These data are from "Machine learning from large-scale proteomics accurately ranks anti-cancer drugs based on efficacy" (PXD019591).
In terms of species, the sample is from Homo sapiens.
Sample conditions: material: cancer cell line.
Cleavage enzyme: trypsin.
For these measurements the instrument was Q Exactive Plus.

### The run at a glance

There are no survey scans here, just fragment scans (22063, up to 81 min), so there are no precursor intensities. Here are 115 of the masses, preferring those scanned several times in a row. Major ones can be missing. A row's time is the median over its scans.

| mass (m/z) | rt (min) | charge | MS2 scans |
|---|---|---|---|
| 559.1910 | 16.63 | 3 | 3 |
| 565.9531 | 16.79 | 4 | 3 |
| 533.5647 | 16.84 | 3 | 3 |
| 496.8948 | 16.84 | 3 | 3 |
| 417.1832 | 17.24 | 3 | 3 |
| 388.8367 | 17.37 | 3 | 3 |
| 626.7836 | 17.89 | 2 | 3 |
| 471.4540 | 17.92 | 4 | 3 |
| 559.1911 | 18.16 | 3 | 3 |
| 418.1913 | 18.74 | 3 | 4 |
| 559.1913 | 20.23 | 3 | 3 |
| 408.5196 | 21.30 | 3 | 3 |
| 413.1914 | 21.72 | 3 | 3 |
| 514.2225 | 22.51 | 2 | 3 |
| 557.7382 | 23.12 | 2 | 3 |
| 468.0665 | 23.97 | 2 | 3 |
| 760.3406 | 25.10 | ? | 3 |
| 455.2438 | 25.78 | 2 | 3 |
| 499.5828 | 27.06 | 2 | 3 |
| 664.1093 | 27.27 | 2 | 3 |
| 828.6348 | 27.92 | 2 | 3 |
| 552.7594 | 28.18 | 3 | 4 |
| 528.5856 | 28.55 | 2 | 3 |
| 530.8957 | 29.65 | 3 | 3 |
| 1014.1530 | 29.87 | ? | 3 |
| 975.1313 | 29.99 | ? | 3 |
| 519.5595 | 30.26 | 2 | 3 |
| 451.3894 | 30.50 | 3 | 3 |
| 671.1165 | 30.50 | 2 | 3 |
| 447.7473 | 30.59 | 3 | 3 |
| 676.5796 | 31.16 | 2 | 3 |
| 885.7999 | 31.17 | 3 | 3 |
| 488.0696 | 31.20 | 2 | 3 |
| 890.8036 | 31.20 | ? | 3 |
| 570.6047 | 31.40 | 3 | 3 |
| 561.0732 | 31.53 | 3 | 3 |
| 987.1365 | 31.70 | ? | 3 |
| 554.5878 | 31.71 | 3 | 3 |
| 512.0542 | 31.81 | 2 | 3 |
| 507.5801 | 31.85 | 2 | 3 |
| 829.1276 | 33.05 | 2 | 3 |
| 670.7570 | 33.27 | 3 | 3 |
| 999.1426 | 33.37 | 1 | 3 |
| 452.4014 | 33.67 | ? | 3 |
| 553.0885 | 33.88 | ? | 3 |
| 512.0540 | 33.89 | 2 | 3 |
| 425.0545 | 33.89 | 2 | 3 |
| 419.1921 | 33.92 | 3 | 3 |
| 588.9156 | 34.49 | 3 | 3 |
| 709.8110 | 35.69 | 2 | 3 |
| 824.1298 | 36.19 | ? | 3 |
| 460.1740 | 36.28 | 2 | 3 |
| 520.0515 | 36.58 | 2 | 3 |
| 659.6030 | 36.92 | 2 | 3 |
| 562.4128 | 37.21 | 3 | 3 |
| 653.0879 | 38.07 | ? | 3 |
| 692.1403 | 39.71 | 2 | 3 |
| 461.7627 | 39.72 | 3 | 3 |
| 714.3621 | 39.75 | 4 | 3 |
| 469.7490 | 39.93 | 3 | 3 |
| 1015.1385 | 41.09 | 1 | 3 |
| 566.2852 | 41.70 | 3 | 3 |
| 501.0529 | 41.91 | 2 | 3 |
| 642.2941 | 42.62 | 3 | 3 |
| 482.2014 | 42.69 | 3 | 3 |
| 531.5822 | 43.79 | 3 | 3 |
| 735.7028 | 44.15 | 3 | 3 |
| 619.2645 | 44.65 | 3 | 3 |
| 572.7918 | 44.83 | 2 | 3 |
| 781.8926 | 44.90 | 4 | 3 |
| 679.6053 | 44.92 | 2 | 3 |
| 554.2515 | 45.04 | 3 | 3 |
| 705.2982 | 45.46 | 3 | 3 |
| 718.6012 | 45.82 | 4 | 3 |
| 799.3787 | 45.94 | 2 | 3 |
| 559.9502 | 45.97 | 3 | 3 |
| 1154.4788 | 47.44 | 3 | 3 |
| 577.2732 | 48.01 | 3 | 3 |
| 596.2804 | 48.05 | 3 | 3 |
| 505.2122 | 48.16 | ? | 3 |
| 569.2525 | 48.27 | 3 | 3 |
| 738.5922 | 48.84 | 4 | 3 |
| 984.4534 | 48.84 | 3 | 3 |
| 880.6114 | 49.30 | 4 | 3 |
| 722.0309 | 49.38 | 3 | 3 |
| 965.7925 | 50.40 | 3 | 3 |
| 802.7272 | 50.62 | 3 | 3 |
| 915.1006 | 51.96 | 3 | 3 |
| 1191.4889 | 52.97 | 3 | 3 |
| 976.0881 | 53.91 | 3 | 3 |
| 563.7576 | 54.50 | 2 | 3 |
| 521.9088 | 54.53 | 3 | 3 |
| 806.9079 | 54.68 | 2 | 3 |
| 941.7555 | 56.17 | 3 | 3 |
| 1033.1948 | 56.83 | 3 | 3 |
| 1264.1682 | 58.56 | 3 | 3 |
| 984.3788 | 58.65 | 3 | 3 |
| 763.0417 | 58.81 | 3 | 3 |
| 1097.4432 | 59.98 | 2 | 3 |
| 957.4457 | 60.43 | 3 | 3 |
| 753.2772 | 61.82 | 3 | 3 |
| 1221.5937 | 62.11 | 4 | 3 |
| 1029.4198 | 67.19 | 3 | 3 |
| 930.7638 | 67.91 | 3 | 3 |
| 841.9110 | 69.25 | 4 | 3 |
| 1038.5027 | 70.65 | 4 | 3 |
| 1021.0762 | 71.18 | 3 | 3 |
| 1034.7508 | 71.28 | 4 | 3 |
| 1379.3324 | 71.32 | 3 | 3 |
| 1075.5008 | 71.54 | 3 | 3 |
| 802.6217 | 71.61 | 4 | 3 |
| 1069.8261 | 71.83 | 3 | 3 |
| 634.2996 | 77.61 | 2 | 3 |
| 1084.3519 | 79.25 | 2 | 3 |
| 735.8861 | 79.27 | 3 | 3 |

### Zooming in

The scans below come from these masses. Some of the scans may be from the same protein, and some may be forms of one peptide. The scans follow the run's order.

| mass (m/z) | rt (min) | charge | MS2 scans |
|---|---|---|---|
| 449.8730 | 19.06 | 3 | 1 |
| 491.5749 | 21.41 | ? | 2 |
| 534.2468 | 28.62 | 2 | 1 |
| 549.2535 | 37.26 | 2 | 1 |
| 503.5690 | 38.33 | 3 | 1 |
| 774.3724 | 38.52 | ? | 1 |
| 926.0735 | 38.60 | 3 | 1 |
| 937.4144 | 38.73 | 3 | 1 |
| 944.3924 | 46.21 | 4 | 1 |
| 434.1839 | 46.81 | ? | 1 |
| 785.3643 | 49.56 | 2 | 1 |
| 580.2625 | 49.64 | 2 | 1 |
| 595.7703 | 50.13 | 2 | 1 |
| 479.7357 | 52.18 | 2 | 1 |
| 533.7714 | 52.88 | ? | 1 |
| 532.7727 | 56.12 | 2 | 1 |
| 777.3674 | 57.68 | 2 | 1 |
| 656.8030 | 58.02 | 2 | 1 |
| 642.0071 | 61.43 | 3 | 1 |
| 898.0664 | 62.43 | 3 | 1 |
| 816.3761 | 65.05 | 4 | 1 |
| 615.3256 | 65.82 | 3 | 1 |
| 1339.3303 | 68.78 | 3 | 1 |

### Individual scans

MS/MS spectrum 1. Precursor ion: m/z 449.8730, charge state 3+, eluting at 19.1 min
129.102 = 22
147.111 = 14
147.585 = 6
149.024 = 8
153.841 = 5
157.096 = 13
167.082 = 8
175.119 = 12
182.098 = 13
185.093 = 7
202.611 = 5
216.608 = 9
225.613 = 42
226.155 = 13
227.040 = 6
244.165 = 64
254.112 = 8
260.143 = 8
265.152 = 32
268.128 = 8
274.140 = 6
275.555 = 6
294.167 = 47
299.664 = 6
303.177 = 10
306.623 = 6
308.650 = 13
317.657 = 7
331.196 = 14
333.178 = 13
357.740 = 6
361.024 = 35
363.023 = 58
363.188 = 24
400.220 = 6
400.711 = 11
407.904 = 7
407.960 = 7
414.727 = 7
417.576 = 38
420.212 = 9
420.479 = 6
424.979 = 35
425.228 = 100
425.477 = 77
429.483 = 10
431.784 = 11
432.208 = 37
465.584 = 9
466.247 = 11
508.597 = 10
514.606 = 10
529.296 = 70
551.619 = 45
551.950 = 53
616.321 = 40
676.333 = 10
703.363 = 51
Match: RHS[Phospho]SPSSPTSPK (prob. 0.60); alternatively RHSS[Phospho]PSSPTSPK (prob. 0.35)
Localization is not certain.
Source protein: Cyclin-dependent kinase 14 (CDK14, O94921)
Assignments, assuming the first: {"y1-H2O": 129.102, "y1": 147.111, "b2²⁺": 147.585, "y3-H2O²⁺": 157.096, "b3-H3PO4²⁺": 182.098, "b4-H3PO4²⁺": 225.613, "y2-H2O": 226.155, "y2": 244.165, "y5²⁺": 265.152, "b5-H3PO4²⁺": 274.140, "b2": 294.167, "y6-H2O²⁺": 299.664, "b6-H3PO4²⁺": 317.657, "y3": 331.196, "b3-H3PO4": 363.188, "y8²⁺": 400.711, "y5": 529.296, "y6": 616.321, "y7": 703.363}

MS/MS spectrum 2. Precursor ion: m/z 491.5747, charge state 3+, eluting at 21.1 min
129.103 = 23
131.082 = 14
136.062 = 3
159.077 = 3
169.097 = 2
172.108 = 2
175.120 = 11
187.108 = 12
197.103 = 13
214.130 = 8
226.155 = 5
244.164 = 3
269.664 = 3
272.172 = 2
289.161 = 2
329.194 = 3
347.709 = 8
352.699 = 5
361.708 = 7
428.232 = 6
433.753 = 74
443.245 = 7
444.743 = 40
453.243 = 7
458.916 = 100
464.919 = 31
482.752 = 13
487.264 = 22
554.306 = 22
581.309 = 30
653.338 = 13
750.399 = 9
Match: GRPARPSPS[Phospho]PTGGR (prob. 0.85); alternatively another sequence or form (prob. 0.15)
Source protein: Centrosomal protein CCDC61 (CCDC61, Q9Y6R9)
Assignments: {"int TG-CO": 131.082, "int TG": 159.077, "int PA": 169.097, "y1": 175.120, "b2-NH3": 197.103, "b2": 214.130, "b5²⁺": 269.664, "y3": 289.161, "b7-H2O²⁺": 352.699, "b7²⁺": 361.708, "b9-H3PO4²⁺": 444.743, "precursor-H3PO4³⁺": 458.916, "y5": 487.264, "y12-H3PO4²⁺": 581.309, "y7-H3PO4": 653.338}

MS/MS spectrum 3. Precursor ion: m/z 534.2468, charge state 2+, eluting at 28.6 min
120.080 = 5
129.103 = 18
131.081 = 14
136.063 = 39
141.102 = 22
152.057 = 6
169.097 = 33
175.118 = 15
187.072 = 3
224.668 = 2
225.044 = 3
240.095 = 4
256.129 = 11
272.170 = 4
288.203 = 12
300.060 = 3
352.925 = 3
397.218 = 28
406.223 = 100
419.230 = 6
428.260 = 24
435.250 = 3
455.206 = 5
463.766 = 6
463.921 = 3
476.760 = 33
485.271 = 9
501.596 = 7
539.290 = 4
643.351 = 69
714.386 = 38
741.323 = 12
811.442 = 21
Match: SAPASQAS[Phospho]LR (prob. 0.85); alternatively SAPAS[Phospho]QASLR (prob. 0.10)
Localization is not certain.
Source protein: Nuclear mitotic apparatus protein 1 (NUMA1, Q14980)
Assignments, assuming the first: {"a2": 131.081, "int AP-CO": 141.102, "int AP": 169.097, "y1": 175.118, "b3": 256.129, "y2": 288.203, "y8-H3PO4²⁺": 406.223, "y4-H3PO4": 428.260, "y6-H3PO4": 643.351, "y7-H3PO4": 714.386, "y6": 741.323, "y8-H3PO4": 811.442}

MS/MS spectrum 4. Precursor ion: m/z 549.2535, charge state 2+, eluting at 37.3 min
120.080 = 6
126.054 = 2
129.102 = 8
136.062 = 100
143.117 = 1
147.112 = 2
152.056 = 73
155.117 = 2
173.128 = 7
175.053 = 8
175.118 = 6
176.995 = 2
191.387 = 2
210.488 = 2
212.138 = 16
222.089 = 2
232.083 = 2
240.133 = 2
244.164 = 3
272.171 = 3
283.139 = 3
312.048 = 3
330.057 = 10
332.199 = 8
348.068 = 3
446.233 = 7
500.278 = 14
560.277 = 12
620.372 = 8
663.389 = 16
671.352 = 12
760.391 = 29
Match: GS[Phospho]ISLNSSPR (prob. 0.95); alternatively GSIS[Phospho]LNSSPR (prob. 0.05)
Localization is not certain.
Source protein: Mitogen-activated protein kinase kinase kinase 20 (MAP3K20, Q9NYL2)
Assignments, assuming the first: {"y1": 175.118, "b3-H3PO4": 240.133, "y2": 272.171, "y4": 446.233, "y5": 560.277, "y7": 760.391}

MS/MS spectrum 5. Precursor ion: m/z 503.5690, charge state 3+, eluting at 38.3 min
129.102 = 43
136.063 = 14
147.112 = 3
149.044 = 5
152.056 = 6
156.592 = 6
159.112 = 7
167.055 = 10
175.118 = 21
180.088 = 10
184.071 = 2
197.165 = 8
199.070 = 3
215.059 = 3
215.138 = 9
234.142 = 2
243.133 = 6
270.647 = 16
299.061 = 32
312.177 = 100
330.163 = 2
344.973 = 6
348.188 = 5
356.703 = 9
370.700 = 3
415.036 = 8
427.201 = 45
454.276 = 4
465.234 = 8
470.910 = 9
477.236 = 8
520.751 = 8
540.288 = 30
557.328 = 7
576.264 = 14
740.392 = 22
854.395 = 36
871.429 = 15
Match: KLESVGS[Phospho]GMLDHR (prob. 0.99)
Source protein: Amyloid-beta A4 precursor protein-binding family A member 2 (APBA2, Q99767)
Assignments: {"y2²⁺": 156.592, "y1": 175.118, "int LE-CO": 215.138, "int LE": 243.133, "y4²⁺": 270.647, "y2": 312.177, "int LES": 330.163, "b8-H3PO4²⁺": 370.700, "y3": 427.201, "precursor-H3PO4³⁺": 470.910, "y9-H3PO4²⁺": 477.236, "y10-H3PO4²⁺": 520.751, "y4": 540.288, "b5": 557.328, "b8-H3PO4": 740.392, "y8-H3PO4": 854.395, "b9-H3PO4": 871.429}

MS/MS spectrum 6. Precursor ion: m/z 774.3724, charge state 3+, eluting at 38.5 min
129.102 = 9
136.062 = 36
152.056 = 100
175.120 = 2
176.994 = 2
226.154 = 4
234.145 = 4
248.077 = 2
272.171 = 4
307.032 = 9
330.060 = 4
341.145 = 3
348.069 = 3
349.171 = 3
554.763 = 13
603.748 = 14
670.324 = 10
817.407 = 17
Match: KKPGDASSLPDAGLS[Phospho]PGSQVDSK (prob. 0.60); alternatively another sequence or form (prob. 0.40)
Source protein: Unconventional myosin-IXb (MYO9B, Q13459), if the peptide is right
Assignments: {"b2²⁺": 129.102, "y2": 234.145, "y3": 349.171, "y14-H3PO4²⁺": 670.324, "y8": 817.407}

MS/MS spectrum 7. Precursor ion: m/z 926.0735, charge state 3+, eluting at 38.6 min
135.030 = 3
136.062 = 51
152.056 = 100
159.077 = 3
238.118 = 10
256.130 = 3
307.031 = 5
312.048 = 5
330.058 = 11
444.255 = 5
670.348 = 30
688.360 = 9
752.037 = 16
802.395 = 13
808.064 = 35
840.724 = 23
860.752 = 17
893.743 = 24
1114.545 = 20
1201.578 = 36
Match: SAPAS[Phospho]PNHAGVLSAHSSGAQTPESLS[Phospho]R (prob. 0.15); alternatively SAPAS[Phospho]PNHAGVLSAHSSGAQTPES[Phospho]LSR (prob. 0.15); alternatively SAPAS[Phospho]PNHAGVLSAHSSGAQT[Phospho]PESLSR (prob. 0.10); alternatively another sequence or form (prob. 0.60)
Localization is not certain.
Source protein: Forkhead box protein K2 (FOXK2, Q01167), if the peptide is right
Assignments, assuming the first: {"b2": 159.077, "b3-H2O": 238.118, "b3": 256.130, "y4-H3PO4": 444.255, "y6-H3PO4": 670.348, "y11-H3PO4": 1114.545, "y12-H3PO4": 1201.578}

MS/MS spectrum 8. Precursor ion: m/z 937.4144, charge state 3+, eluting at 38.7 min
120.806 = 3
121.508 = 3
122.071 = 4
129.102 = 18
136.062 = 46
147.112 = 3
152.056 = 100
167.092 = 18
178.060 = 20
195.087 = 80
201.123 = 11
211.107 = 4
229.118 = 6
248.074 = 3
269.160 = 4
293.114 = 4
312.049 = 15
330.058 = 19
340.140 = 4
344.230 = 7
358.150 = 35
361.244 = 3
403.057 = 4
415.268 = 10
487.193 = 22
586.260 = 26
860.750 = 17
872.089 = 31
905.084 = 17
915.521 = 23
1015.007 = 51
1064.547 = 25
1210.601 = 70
Match: GHYEVTGS[Phospho]DDETGKLQGSGVSLAS[Phospho]KK (prob. 0.25); alternatively GHYEVT[Phospho]GSDDETGKLQGSGVSLAS[Phospho]KK (prob. 0.20); alternatively GHYEVTGSDDET[Phospho]GKLQGSGVSLAS[Phospho]KK (prob. 0.10); alternatively GHYEVTGS[Phospho]DDETGKLQGSGVS[Phospho]LASKK (prob. 0.05); alternatively another sequence or form (prob. 0.40)
Localization is not certain.
Source protein: Neuroblast differentiation-associated protein AHNAK (AHNAK, Q09666), if the peptide is right
Assignments, assuming the first: {"y1-H2O": 129.102, "y1": 147.112, "a2": 167.092, "b2": 195.087, "b3-H2O": 340.140, "y3-H3PO4": 344.230, "b3": 358.150, "y4-H3PO4": 415.268, "b4": 487.193, "b5": 586.260, "y10-H3PO4": 915.521}

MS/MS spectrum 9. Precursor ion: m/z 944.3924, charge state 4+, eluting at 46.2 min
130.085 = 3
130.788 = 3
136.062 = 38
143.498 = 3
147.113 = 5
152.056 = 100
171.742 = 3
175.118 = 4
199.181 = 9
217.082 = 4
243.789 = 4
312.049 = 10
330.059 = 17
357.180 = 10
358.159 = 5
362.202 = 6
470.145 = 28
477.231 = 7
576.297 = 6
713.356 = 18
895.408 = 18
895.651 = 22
Match: no reliable match

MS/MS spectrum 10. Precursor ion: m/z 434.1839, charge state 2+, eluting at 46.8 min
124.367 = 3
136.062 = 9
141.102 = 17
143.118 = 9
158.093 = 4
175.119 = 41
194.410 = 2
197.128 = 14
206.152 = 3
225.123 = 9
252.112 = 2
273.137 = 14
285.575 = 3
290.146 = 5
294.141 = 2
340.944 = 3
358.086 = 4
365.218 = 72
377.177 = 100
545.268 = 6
Match: [Gln->pyro-Glu]-QLS[Phospho]VSDR (prob. 0.99)
Source protein: Ubiquitin carboxyl-terminal hydrolase 24 (USP24, Q9UPU5)
Assignments: {"y1-NH3": 158.093, "y1": 175.119, "a2": 197.128, "b2": 225.123, "y5-H3PO4²⁺": 273.137, "y2": 290.146, "b3-H3PO4": 294.141, "y3": 377.177, "y5-H3PO4": 545.268}

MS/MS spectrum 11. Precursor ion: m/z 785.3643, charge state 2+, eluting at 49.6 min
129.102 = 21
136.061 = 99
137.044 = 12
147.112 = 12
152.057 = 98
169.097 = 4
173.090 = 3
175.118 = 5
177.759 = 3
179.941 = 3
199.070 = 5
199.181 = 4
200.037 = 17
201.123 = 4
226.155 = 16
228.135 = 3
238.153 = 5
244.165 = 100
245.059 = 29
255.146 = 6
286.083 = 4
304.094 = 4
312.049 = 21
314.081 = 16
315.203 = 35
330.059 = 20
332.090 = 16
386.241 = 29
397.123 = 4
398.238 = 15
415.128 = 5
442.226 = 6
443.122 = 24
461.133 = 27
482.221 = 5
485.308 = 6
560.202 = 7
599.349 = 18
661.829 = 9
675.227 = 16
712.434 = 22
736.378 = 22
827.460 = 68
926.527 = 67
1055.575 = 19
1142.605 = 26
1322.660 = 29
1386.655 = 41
Match: IS[Phospho]M[Oxidation]SEVDLNVAAPK (prob. 0.95)
Source protein: Neuroblast differentiation-associated protein AHNAK (AHNAK, Q09666)
Assignments: {"y1-H2O": 129.102, "y1": 147.112, "int AP": 169.097, "y2-H2O": 226.155, "int LN": 228.135, "y2": 244.165, "y3": 315.203, "y4": 386.241, "int LNVA": 398.238, "int VDLN": 442.226, "y5": 485.308, "y6": 599.349, "y7": 712.434, "precursor-H3PO4²⁺": 736.378, "y8": 827.460, "y9": 926.527, "y10": 1055.575, "y11": 1142.605}

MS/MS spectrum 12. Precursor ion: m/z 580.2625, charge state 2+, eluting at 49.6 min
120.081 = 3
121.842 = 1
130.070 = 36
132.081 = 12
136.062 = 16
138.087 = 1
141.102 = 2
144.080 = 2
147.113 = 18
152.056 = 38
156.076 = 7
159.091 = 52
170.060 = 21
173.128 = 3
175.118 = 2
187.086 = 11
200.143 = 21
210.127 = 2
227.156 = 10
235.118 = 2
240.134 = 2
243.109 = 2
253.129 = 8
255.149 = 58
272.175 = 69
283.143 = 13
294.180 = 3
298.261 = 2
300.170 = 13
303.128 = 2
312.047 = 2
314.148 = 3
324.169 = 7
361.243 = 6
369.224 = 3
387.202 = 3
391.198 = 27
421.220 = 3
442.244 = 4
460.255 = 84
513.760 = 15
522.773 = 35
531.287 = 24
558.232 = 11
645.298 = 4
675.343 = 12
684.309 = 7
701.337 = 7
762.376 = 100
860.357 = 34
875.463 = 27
Match: WLSSQPS[Phospho]FK (prob. 0.99)
Source protein: Cyclin-T1 (CCNT1, O60563)
Assignments: {"imm. F": 120.081, "y1": 147.113, "imm. W": 159.091, "a2": 272.175, "y2": 294.180, "b2": 300.170, "int SSQ": 303.128, "b3": 387.202, "y4-H3PO4": 460.255, "y4": 558.232, "y6-H3PO4": 675.343, "y7-H3PO4": 762.376, "y7": 860.357, "y8-H3PO4": 875.463}

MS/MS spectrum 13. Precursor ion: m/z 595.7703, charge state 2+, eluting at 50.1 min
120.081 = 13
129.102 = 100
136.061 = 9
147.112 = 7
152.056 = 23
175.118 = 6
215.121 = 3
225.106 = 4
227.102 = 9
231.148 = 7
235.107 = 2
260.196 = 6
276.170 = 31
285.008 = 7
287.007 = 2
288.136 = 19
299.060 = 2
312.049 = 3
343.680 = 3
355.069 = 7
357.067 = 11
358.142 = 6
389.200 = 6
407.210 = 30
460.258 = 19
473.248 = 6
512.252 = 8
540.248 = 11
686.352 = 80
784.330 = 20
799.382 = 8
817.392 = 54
Match: FKMPEMS[Phospho]IK (prob. 0.99)
Source protein: Neuroblast differentiation-associated protein AHNAK (AHNAK, Q09666)
Assignments: {"imm. F": 120.081, "y1-H2O": 129.102, "y1": 147.112, "int PE": 227.102, "y2": 260.196, "b2": 276.170, "y6-H3PO4²⁺": 343.680, "int MPE": 358.142, "b3-H2O": 389.200, "b3": 407.210, "y4-H3PO4": 460.258, "y8-H3PO4²⁺": 473.248, "y6-H3PO4": 686.352, "y6": 784.330, "y7-H3PO4": 817.392}

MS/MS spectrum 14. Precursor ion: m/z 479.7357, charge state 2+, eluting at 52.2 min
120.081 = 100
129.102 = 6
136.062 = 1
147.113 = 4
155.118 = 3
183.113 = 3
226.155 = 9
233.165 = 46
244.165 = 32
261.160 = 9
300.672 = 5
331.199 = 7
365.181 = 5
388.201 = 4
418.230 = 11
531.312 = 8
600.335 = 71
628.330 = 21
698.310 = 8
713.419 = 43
Match: FLS[Phospho]ISSPK (prob. 0.99)
Source protein: Neuroblast differentiation-associated protein AHNAK (AHNAK, Q09666)
Assignments: {"imm. F": 120.081, "y1-H2O": 129.102, "y1": 147.113, "y2-H2O": 226.155, "a2": 233.165, "y2": 244.165, "b2": 261.160, "y6-H3PO4²⁺": 300.672, "y3": 331.199, "y4": 418.230, "y5": 531.312, "y6-H3PO4": 600.335, "y6": 698.310, "y7-H3PO4": 713.419}

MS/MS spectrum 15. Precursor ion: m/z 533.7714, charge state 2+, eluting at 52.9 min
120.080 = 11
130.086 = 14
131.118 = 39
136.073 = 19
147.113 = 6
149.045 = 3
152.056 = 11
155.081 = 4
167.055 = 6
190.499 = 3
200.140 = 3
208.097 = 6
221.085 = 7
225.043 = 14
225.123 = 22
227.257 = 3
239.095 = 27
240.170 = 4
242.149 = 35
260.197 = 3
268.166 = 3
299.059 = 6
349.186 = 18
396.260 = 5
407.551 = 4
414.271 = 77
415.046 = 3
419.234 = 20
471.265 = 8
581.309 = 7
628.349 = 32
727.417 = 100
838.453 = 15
Match: LQVT[Phospho]MPGIK (prob. 0.99)
Source protein: Neuroblast differentiation-associated protein AHNAK (AHNAK, Q09666)
Assignments: {"y1-NH3": 130.086, "y1": 147.113, "int PG": 155.081, "b2-NH3": 225.123, "b2": 242.149, "y2": 260.197, "int PGI": 268.166, "y4-H2O": 396.260, "y4": 414.271, "y6-H3PO4": 628.349, "y7-H3PO4": 727.417}

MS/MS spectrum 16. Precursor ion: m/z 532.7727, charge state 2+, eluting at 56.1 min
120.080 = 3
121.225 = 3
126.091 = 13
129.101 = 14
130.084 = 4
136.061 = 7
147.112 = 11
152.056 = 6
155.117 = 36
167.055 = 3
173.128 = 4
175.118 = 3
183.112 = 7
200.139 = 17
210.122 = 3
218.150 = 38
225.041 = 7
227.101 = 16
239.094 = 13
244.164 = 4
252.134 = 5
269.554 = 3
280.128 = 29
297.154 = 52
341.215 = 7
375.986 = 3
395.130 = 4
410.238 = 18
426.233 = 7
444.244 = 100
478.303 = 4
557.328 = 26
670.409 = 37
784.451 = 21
Match: S[Phospho]LNLLPEAK (prob. 0.99)
Source protein: Amyloid-beta A4 precursor protein-binding family A member 2 (APBA2, Q99767)
Assignments: {"y1-H2O": 129.101, "y1-NH3": 130.084, "y1": 147.112, "b2-H3PO4": 183.112, "y2-H2O": 200.139, "y2": 218.150, "int PE": 227.101, "b3-H3PO4": 297.154, "int LNL": 341.215, "b3": 395.130, "b4-H3PO4": 410.238, "y4-H2O": 426.233, "y4": 444.244, "y5": 557.328, "y6": 670.409, "y7": 784.451}

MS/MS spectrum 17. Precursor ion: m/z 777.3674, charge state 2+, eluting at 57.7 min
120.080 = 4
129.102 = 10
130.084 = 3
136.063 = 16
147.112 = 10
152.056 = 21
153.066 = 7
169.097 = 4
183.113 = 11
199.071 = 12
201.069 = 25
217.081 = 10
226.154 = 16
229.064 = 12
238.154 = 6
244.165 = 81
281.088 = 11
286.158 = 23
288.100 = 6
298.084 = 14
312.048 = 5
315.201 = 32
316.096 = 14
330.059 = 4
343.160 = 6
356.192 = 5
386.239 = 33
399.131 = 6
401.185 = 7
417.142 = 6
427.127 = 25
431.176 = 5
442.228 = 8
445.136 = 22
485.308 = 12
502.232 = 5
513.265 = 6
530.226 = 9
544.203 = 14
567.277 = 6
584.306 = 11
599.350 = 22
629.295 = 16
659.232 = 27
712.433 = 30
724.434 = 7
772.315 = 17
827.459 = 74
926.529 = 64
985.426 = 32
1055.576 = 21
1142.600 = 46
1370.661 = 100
Compared with scan 11, the neutral mass is about 15.99 Da lighter. Recurring here: that scan's y4, y5, y6, y7, y8, y9, y10 and y11.
Match: IS[Phospho]MSEVDLNVAAPK (prob. 0.99)
Source protein: Neuroblast differentiation-associated protein AHNAK (AHNAK, Q09666)
Assignments: {"y1-H2O": 129.102, "y1-NH3": 130.084, "y1": 147.112, "int AP": 169.097, "b2-H3PO4": 183.113, "int SE-H2O": 199.071, "int SE": 217.081, "y2-H2O": 226.154, "y2": 244.165, "b2": 281.088, "y3": 315.201, "int DLN": 343.160, "int NVAA": 356.192, "y4": 386.239, "b4-H3PO4": 401.185, "int SEVD": 431.176, "int VDLN": 442.228, "y5": 485.308, "b5-H3PO4": 530.226, "y6": 599.350, "b6-H3PO4": 629.295, "y7": 712.433, "y8": 827.459, "y9": 926.529, "y10": 1055.576, "y11": 1142.600}

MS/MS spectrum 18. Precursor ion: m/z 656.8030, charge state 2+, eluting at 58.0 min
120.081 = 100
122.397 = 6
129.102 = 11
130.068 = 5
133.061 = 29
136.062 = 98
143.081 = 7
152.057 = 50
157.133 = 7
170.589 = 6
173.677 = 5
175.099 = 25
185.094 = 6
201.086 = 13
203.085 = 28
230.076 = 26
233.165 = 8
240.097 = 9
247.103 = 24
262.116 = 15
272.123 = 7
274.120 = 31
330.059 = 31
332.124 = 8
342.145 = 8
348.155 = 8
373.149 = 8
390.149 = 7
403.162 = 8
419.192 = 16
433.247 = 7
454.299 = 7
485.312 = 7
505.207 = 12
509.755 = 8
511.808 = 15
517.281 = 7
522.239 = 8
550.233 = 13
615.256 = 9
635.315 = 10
Match: MAAEFIQQFNN (prob. 0.99)
Source protein: Vesicle-fusing ATPase (NSF, P46459)
Assignments: {"imm. F": 120.081, "y1": 133.061, "b2": 203.085, "y2-NH3": 230.076, "y2": 247.103, "int AAE": 272.123, "b3": 274.120, "int AEF": 348.155, "b4": 403.162, "int AAEF": 419.192, "y4-NH3": 505.207, "y4": 522.239, "b5": 550.233}

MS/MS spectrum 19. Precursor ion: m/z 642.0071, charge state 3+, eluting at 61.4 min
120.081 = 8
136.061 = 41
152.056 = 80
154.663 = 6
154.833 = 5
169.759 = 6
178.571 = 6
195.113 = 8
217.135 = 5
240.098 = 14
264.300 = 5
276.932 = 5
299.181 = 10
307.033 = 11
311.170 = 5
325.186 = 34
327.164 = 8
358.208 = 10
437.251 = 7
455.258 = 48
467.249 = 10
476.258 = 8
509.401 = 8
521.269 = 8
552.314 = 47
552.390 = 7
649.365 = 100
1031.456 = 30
Match: no reliable match

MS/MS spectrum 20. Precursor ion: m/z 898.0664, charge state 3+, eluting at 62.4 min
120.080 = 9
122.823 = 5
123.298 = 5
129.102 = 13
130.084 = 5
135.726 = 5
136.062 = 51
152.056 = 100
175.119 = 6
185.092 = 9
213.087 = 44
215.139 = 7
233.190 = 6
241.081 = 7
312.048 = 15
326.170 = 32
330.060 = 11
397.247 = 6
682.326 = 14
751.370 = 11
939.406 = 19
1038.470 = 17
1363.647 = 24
Match: no reliable match

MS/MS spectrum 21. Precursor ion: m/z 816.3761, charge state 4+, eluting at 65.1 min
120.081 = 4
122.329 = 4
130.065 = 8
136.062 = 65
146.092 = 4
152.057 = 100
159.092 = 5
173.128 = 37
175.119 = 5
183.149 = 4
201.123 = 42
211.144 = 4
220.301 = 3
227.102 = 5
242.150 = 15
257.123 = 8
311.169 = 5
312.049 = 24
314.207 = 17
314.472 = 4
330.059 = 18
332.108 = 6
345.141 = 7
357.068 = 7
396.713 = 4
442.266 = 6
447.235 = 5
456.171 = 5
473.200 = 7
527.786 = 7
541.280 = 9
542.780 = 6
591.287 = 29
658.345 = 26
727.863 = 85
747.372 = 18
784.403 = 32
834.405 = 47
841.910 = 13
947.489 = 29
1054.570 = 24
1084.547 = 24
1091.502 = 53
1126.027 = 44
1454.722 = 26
Match: SLLQSEQQPS[Phospho]WTDDLPLC[Carbamidomethyl]HLSGVGSASNR (prob. 0.75); alternatively SLLQSEQQPSWT[Phospho]DDLPLC[Carbamidomethyl]HLSGVGSASNR (prob. 0.25)
Localization is not certain.
Source protein: TGF-beta-activated kinase 1 and MAP3K7-binding protein 1 (TAB1, Q15750)
Assignments, assuming the first: {"imm. W": 159.092, "a2": 173.128, "y1": 175.119, "int LP-CO": 183.149, "b2": 201.123, "int LP": 211.144, "int LQ": 242.150, "int QQ": 257.123, "b3": 314.207, "int TDD": 332.108, "int QSE": 345.141, "b4": 442.266, "y4": 447.235, "int QSEQ": 473.200, "y11²⁺": 542.780, "y6": 591.287, "b6": 658.345, "y14²⁺": 727.863, "y8": 747.372, "y15²⁺": 784.403, "y9": 834.405, "y16²⁺": 841.910, "y10": 947.489, "y11": 1084.547, "y21-H3PO4²⁺": 1126.027, "y14": 1454.722}

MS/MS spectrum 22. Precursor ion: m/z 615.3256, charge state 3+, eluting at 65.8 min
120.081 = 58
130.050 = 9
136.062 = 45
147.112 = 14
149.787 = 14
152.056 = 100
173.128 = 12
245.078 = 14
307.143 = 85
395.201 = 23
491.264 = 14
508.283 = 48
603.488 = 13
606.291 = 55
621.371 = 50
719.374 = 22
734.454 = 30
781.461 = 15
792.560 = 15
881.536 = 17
Match: SGLHIIIFDEIDAIC[Carbamidomethyl]K (prob. 0.99)
Source protein: Vesicle-fusing ATPase (NSF, P46459)
Assignments: {"imm. F": 120.081, "y1": 147.112, "int DE": 245.078, "y2": 307.143, "b4": 395.201, "y4": 491.264, "b5": 508.283, "y5": 606.291, "b6": 621.371, "y6": 719.374, "b7": 734.454}

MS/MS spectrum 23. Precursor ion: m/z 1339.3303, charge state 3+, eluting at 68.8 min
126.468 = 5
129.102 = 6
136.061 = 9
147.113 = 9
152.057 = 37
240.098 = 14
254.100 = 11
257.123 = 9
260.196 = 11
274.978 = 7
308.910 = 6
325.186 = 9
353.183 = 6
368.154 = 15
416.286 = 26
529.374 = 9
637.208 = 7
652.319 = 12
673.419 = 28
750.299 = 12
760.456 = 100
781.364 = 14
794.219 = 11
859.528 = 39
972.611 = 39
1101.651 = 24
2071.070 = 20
Match: ANS[Phospho]HFIEEQQAQQQLIVEQQDEQLELVSGSIGVLK (prob. 0.90)
Source protein: Syntaxin-6 (STX6, O43752)
Assignments: {"y1-H2O": 129.102, "y1": 147.113, "int QQ": 257.123, "y2": 260.196, "y4": 416.286, "y5": 529.374, "b5": 637.208, "b6-H3PO4": 652.319, "y7": 673.419, "b6": 750.299, "y8": 760.456, "b7-H3PO4": 781.364, "y9": 859.528, "y10": 972.611, "y11": 1101.651, "y19": 2071.070}

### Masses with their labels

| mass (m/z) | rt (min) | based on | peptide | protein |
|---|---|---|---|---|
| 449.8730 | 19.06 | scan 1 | RHS[Phospho]SPSSPTSPK (site uncertain) | CDK14 |
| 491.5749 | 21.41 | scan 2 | GRPARPSPS[Phospho]PTGGR | CCDC61 |
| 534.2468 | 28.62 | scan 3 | SAPASQAS[Phospho]LR (site uncertain) | NUMA1 |
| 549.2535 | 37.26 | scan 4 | GS[Phospho]ISLNSSPR (site uncertain) | MAP3K20 |
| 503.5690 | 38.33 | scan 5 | KLESVGS[Phospho]GMLDHR | APBA2 |
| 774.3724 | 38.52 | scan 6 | KKPGDASSLPDAGLS[Phospho]PGSQVDSK (uncertain) | MYO9B, if the peptide is right |
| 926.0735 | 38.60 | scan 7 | SAPAS[Phospho]PNHAGVLSAHSSGAQTPESLS[Phospho]R (only a guess) | FOXK2, if the peptide is right |
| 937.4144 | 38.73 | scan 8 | GHYEVTGS[Phospho]DDETGKLQGSGVSLAS[Phospho]KK (only a guess) | AHNAK, if the peptide is right |
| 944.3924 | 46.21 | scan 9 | no label | - |
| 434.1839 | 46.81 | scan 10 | [Gln->pyro-Glu]-QLS[Phospho]VSDR | USP24 |
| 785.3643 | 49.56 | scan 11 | IS[Phospho]M[Oxidation]SEVDLNVAAPK | AHNAK |
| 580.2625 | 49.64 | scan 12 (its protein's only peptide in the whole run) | WLSSQPS[Phospho]FK | CCNT1 (rests on one peptide) |
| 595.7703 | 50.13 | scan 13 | FKMPEMS[Phospho]IK | AHNAK |
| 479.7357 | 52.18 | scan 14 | FLS[Phospho]ISSPK | AHNAK |
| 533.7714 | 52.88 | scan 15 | LQVT[Phospho]MPGIK | AHNAK |
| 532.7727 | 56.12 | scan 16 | S[Phospho]LNLLPEAK | APBA2 |
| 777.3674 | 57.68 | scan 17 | IS[Phospho]MSEVDLNVAAPK | AHNAK |
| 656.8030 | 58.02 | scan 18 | MAAEFIQQFNN | NSF |
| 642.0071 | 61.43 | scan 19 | no label | - |
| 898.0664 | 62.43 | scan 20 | no label | - |
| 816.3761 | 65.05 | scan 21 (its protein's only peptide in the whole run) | SLLQSEQQPS[Phospho]WTDDLPLC[Carbamidomethyl]HLSGVGSASNR (site uncertain) | TAB1 (rests on one peptide) |
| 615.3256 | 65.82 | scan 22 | SGLHIIIFDEIDAIC[Carbamidomethyl]K | NSF |
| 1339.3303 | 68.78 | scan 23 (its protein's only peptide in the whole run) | ANS[Phospho]HFIEEQQAQQQLIVEQQDEQLELVSGSIGVLK | STX6 (rests on one peptide) |

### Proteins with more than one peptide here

- Scans 5 and 16: 2 peptides of Amyloid-beta A4 precursor protein-binding family A member 2 (APBA2, Q99767). These scans cover residues 5-17 and 283-291 of its 749 residues.
- Scans 11, 13, 14, 15 and 17: 4 peptides of Neuroblast differentiation-associated protein AHNAK (AHNAK, Q09666). These scans cover residues 244-252, 569-582, 1439-1447 and 3407-3414 of its 5890 residues. Scan 8 may belong here too.
- Scans 18 and 22: 2 peptides of Vesicle-fusing ATPase (NSF, P46459). These scans cover residues 117-127 and 320-335 of its 744 residues.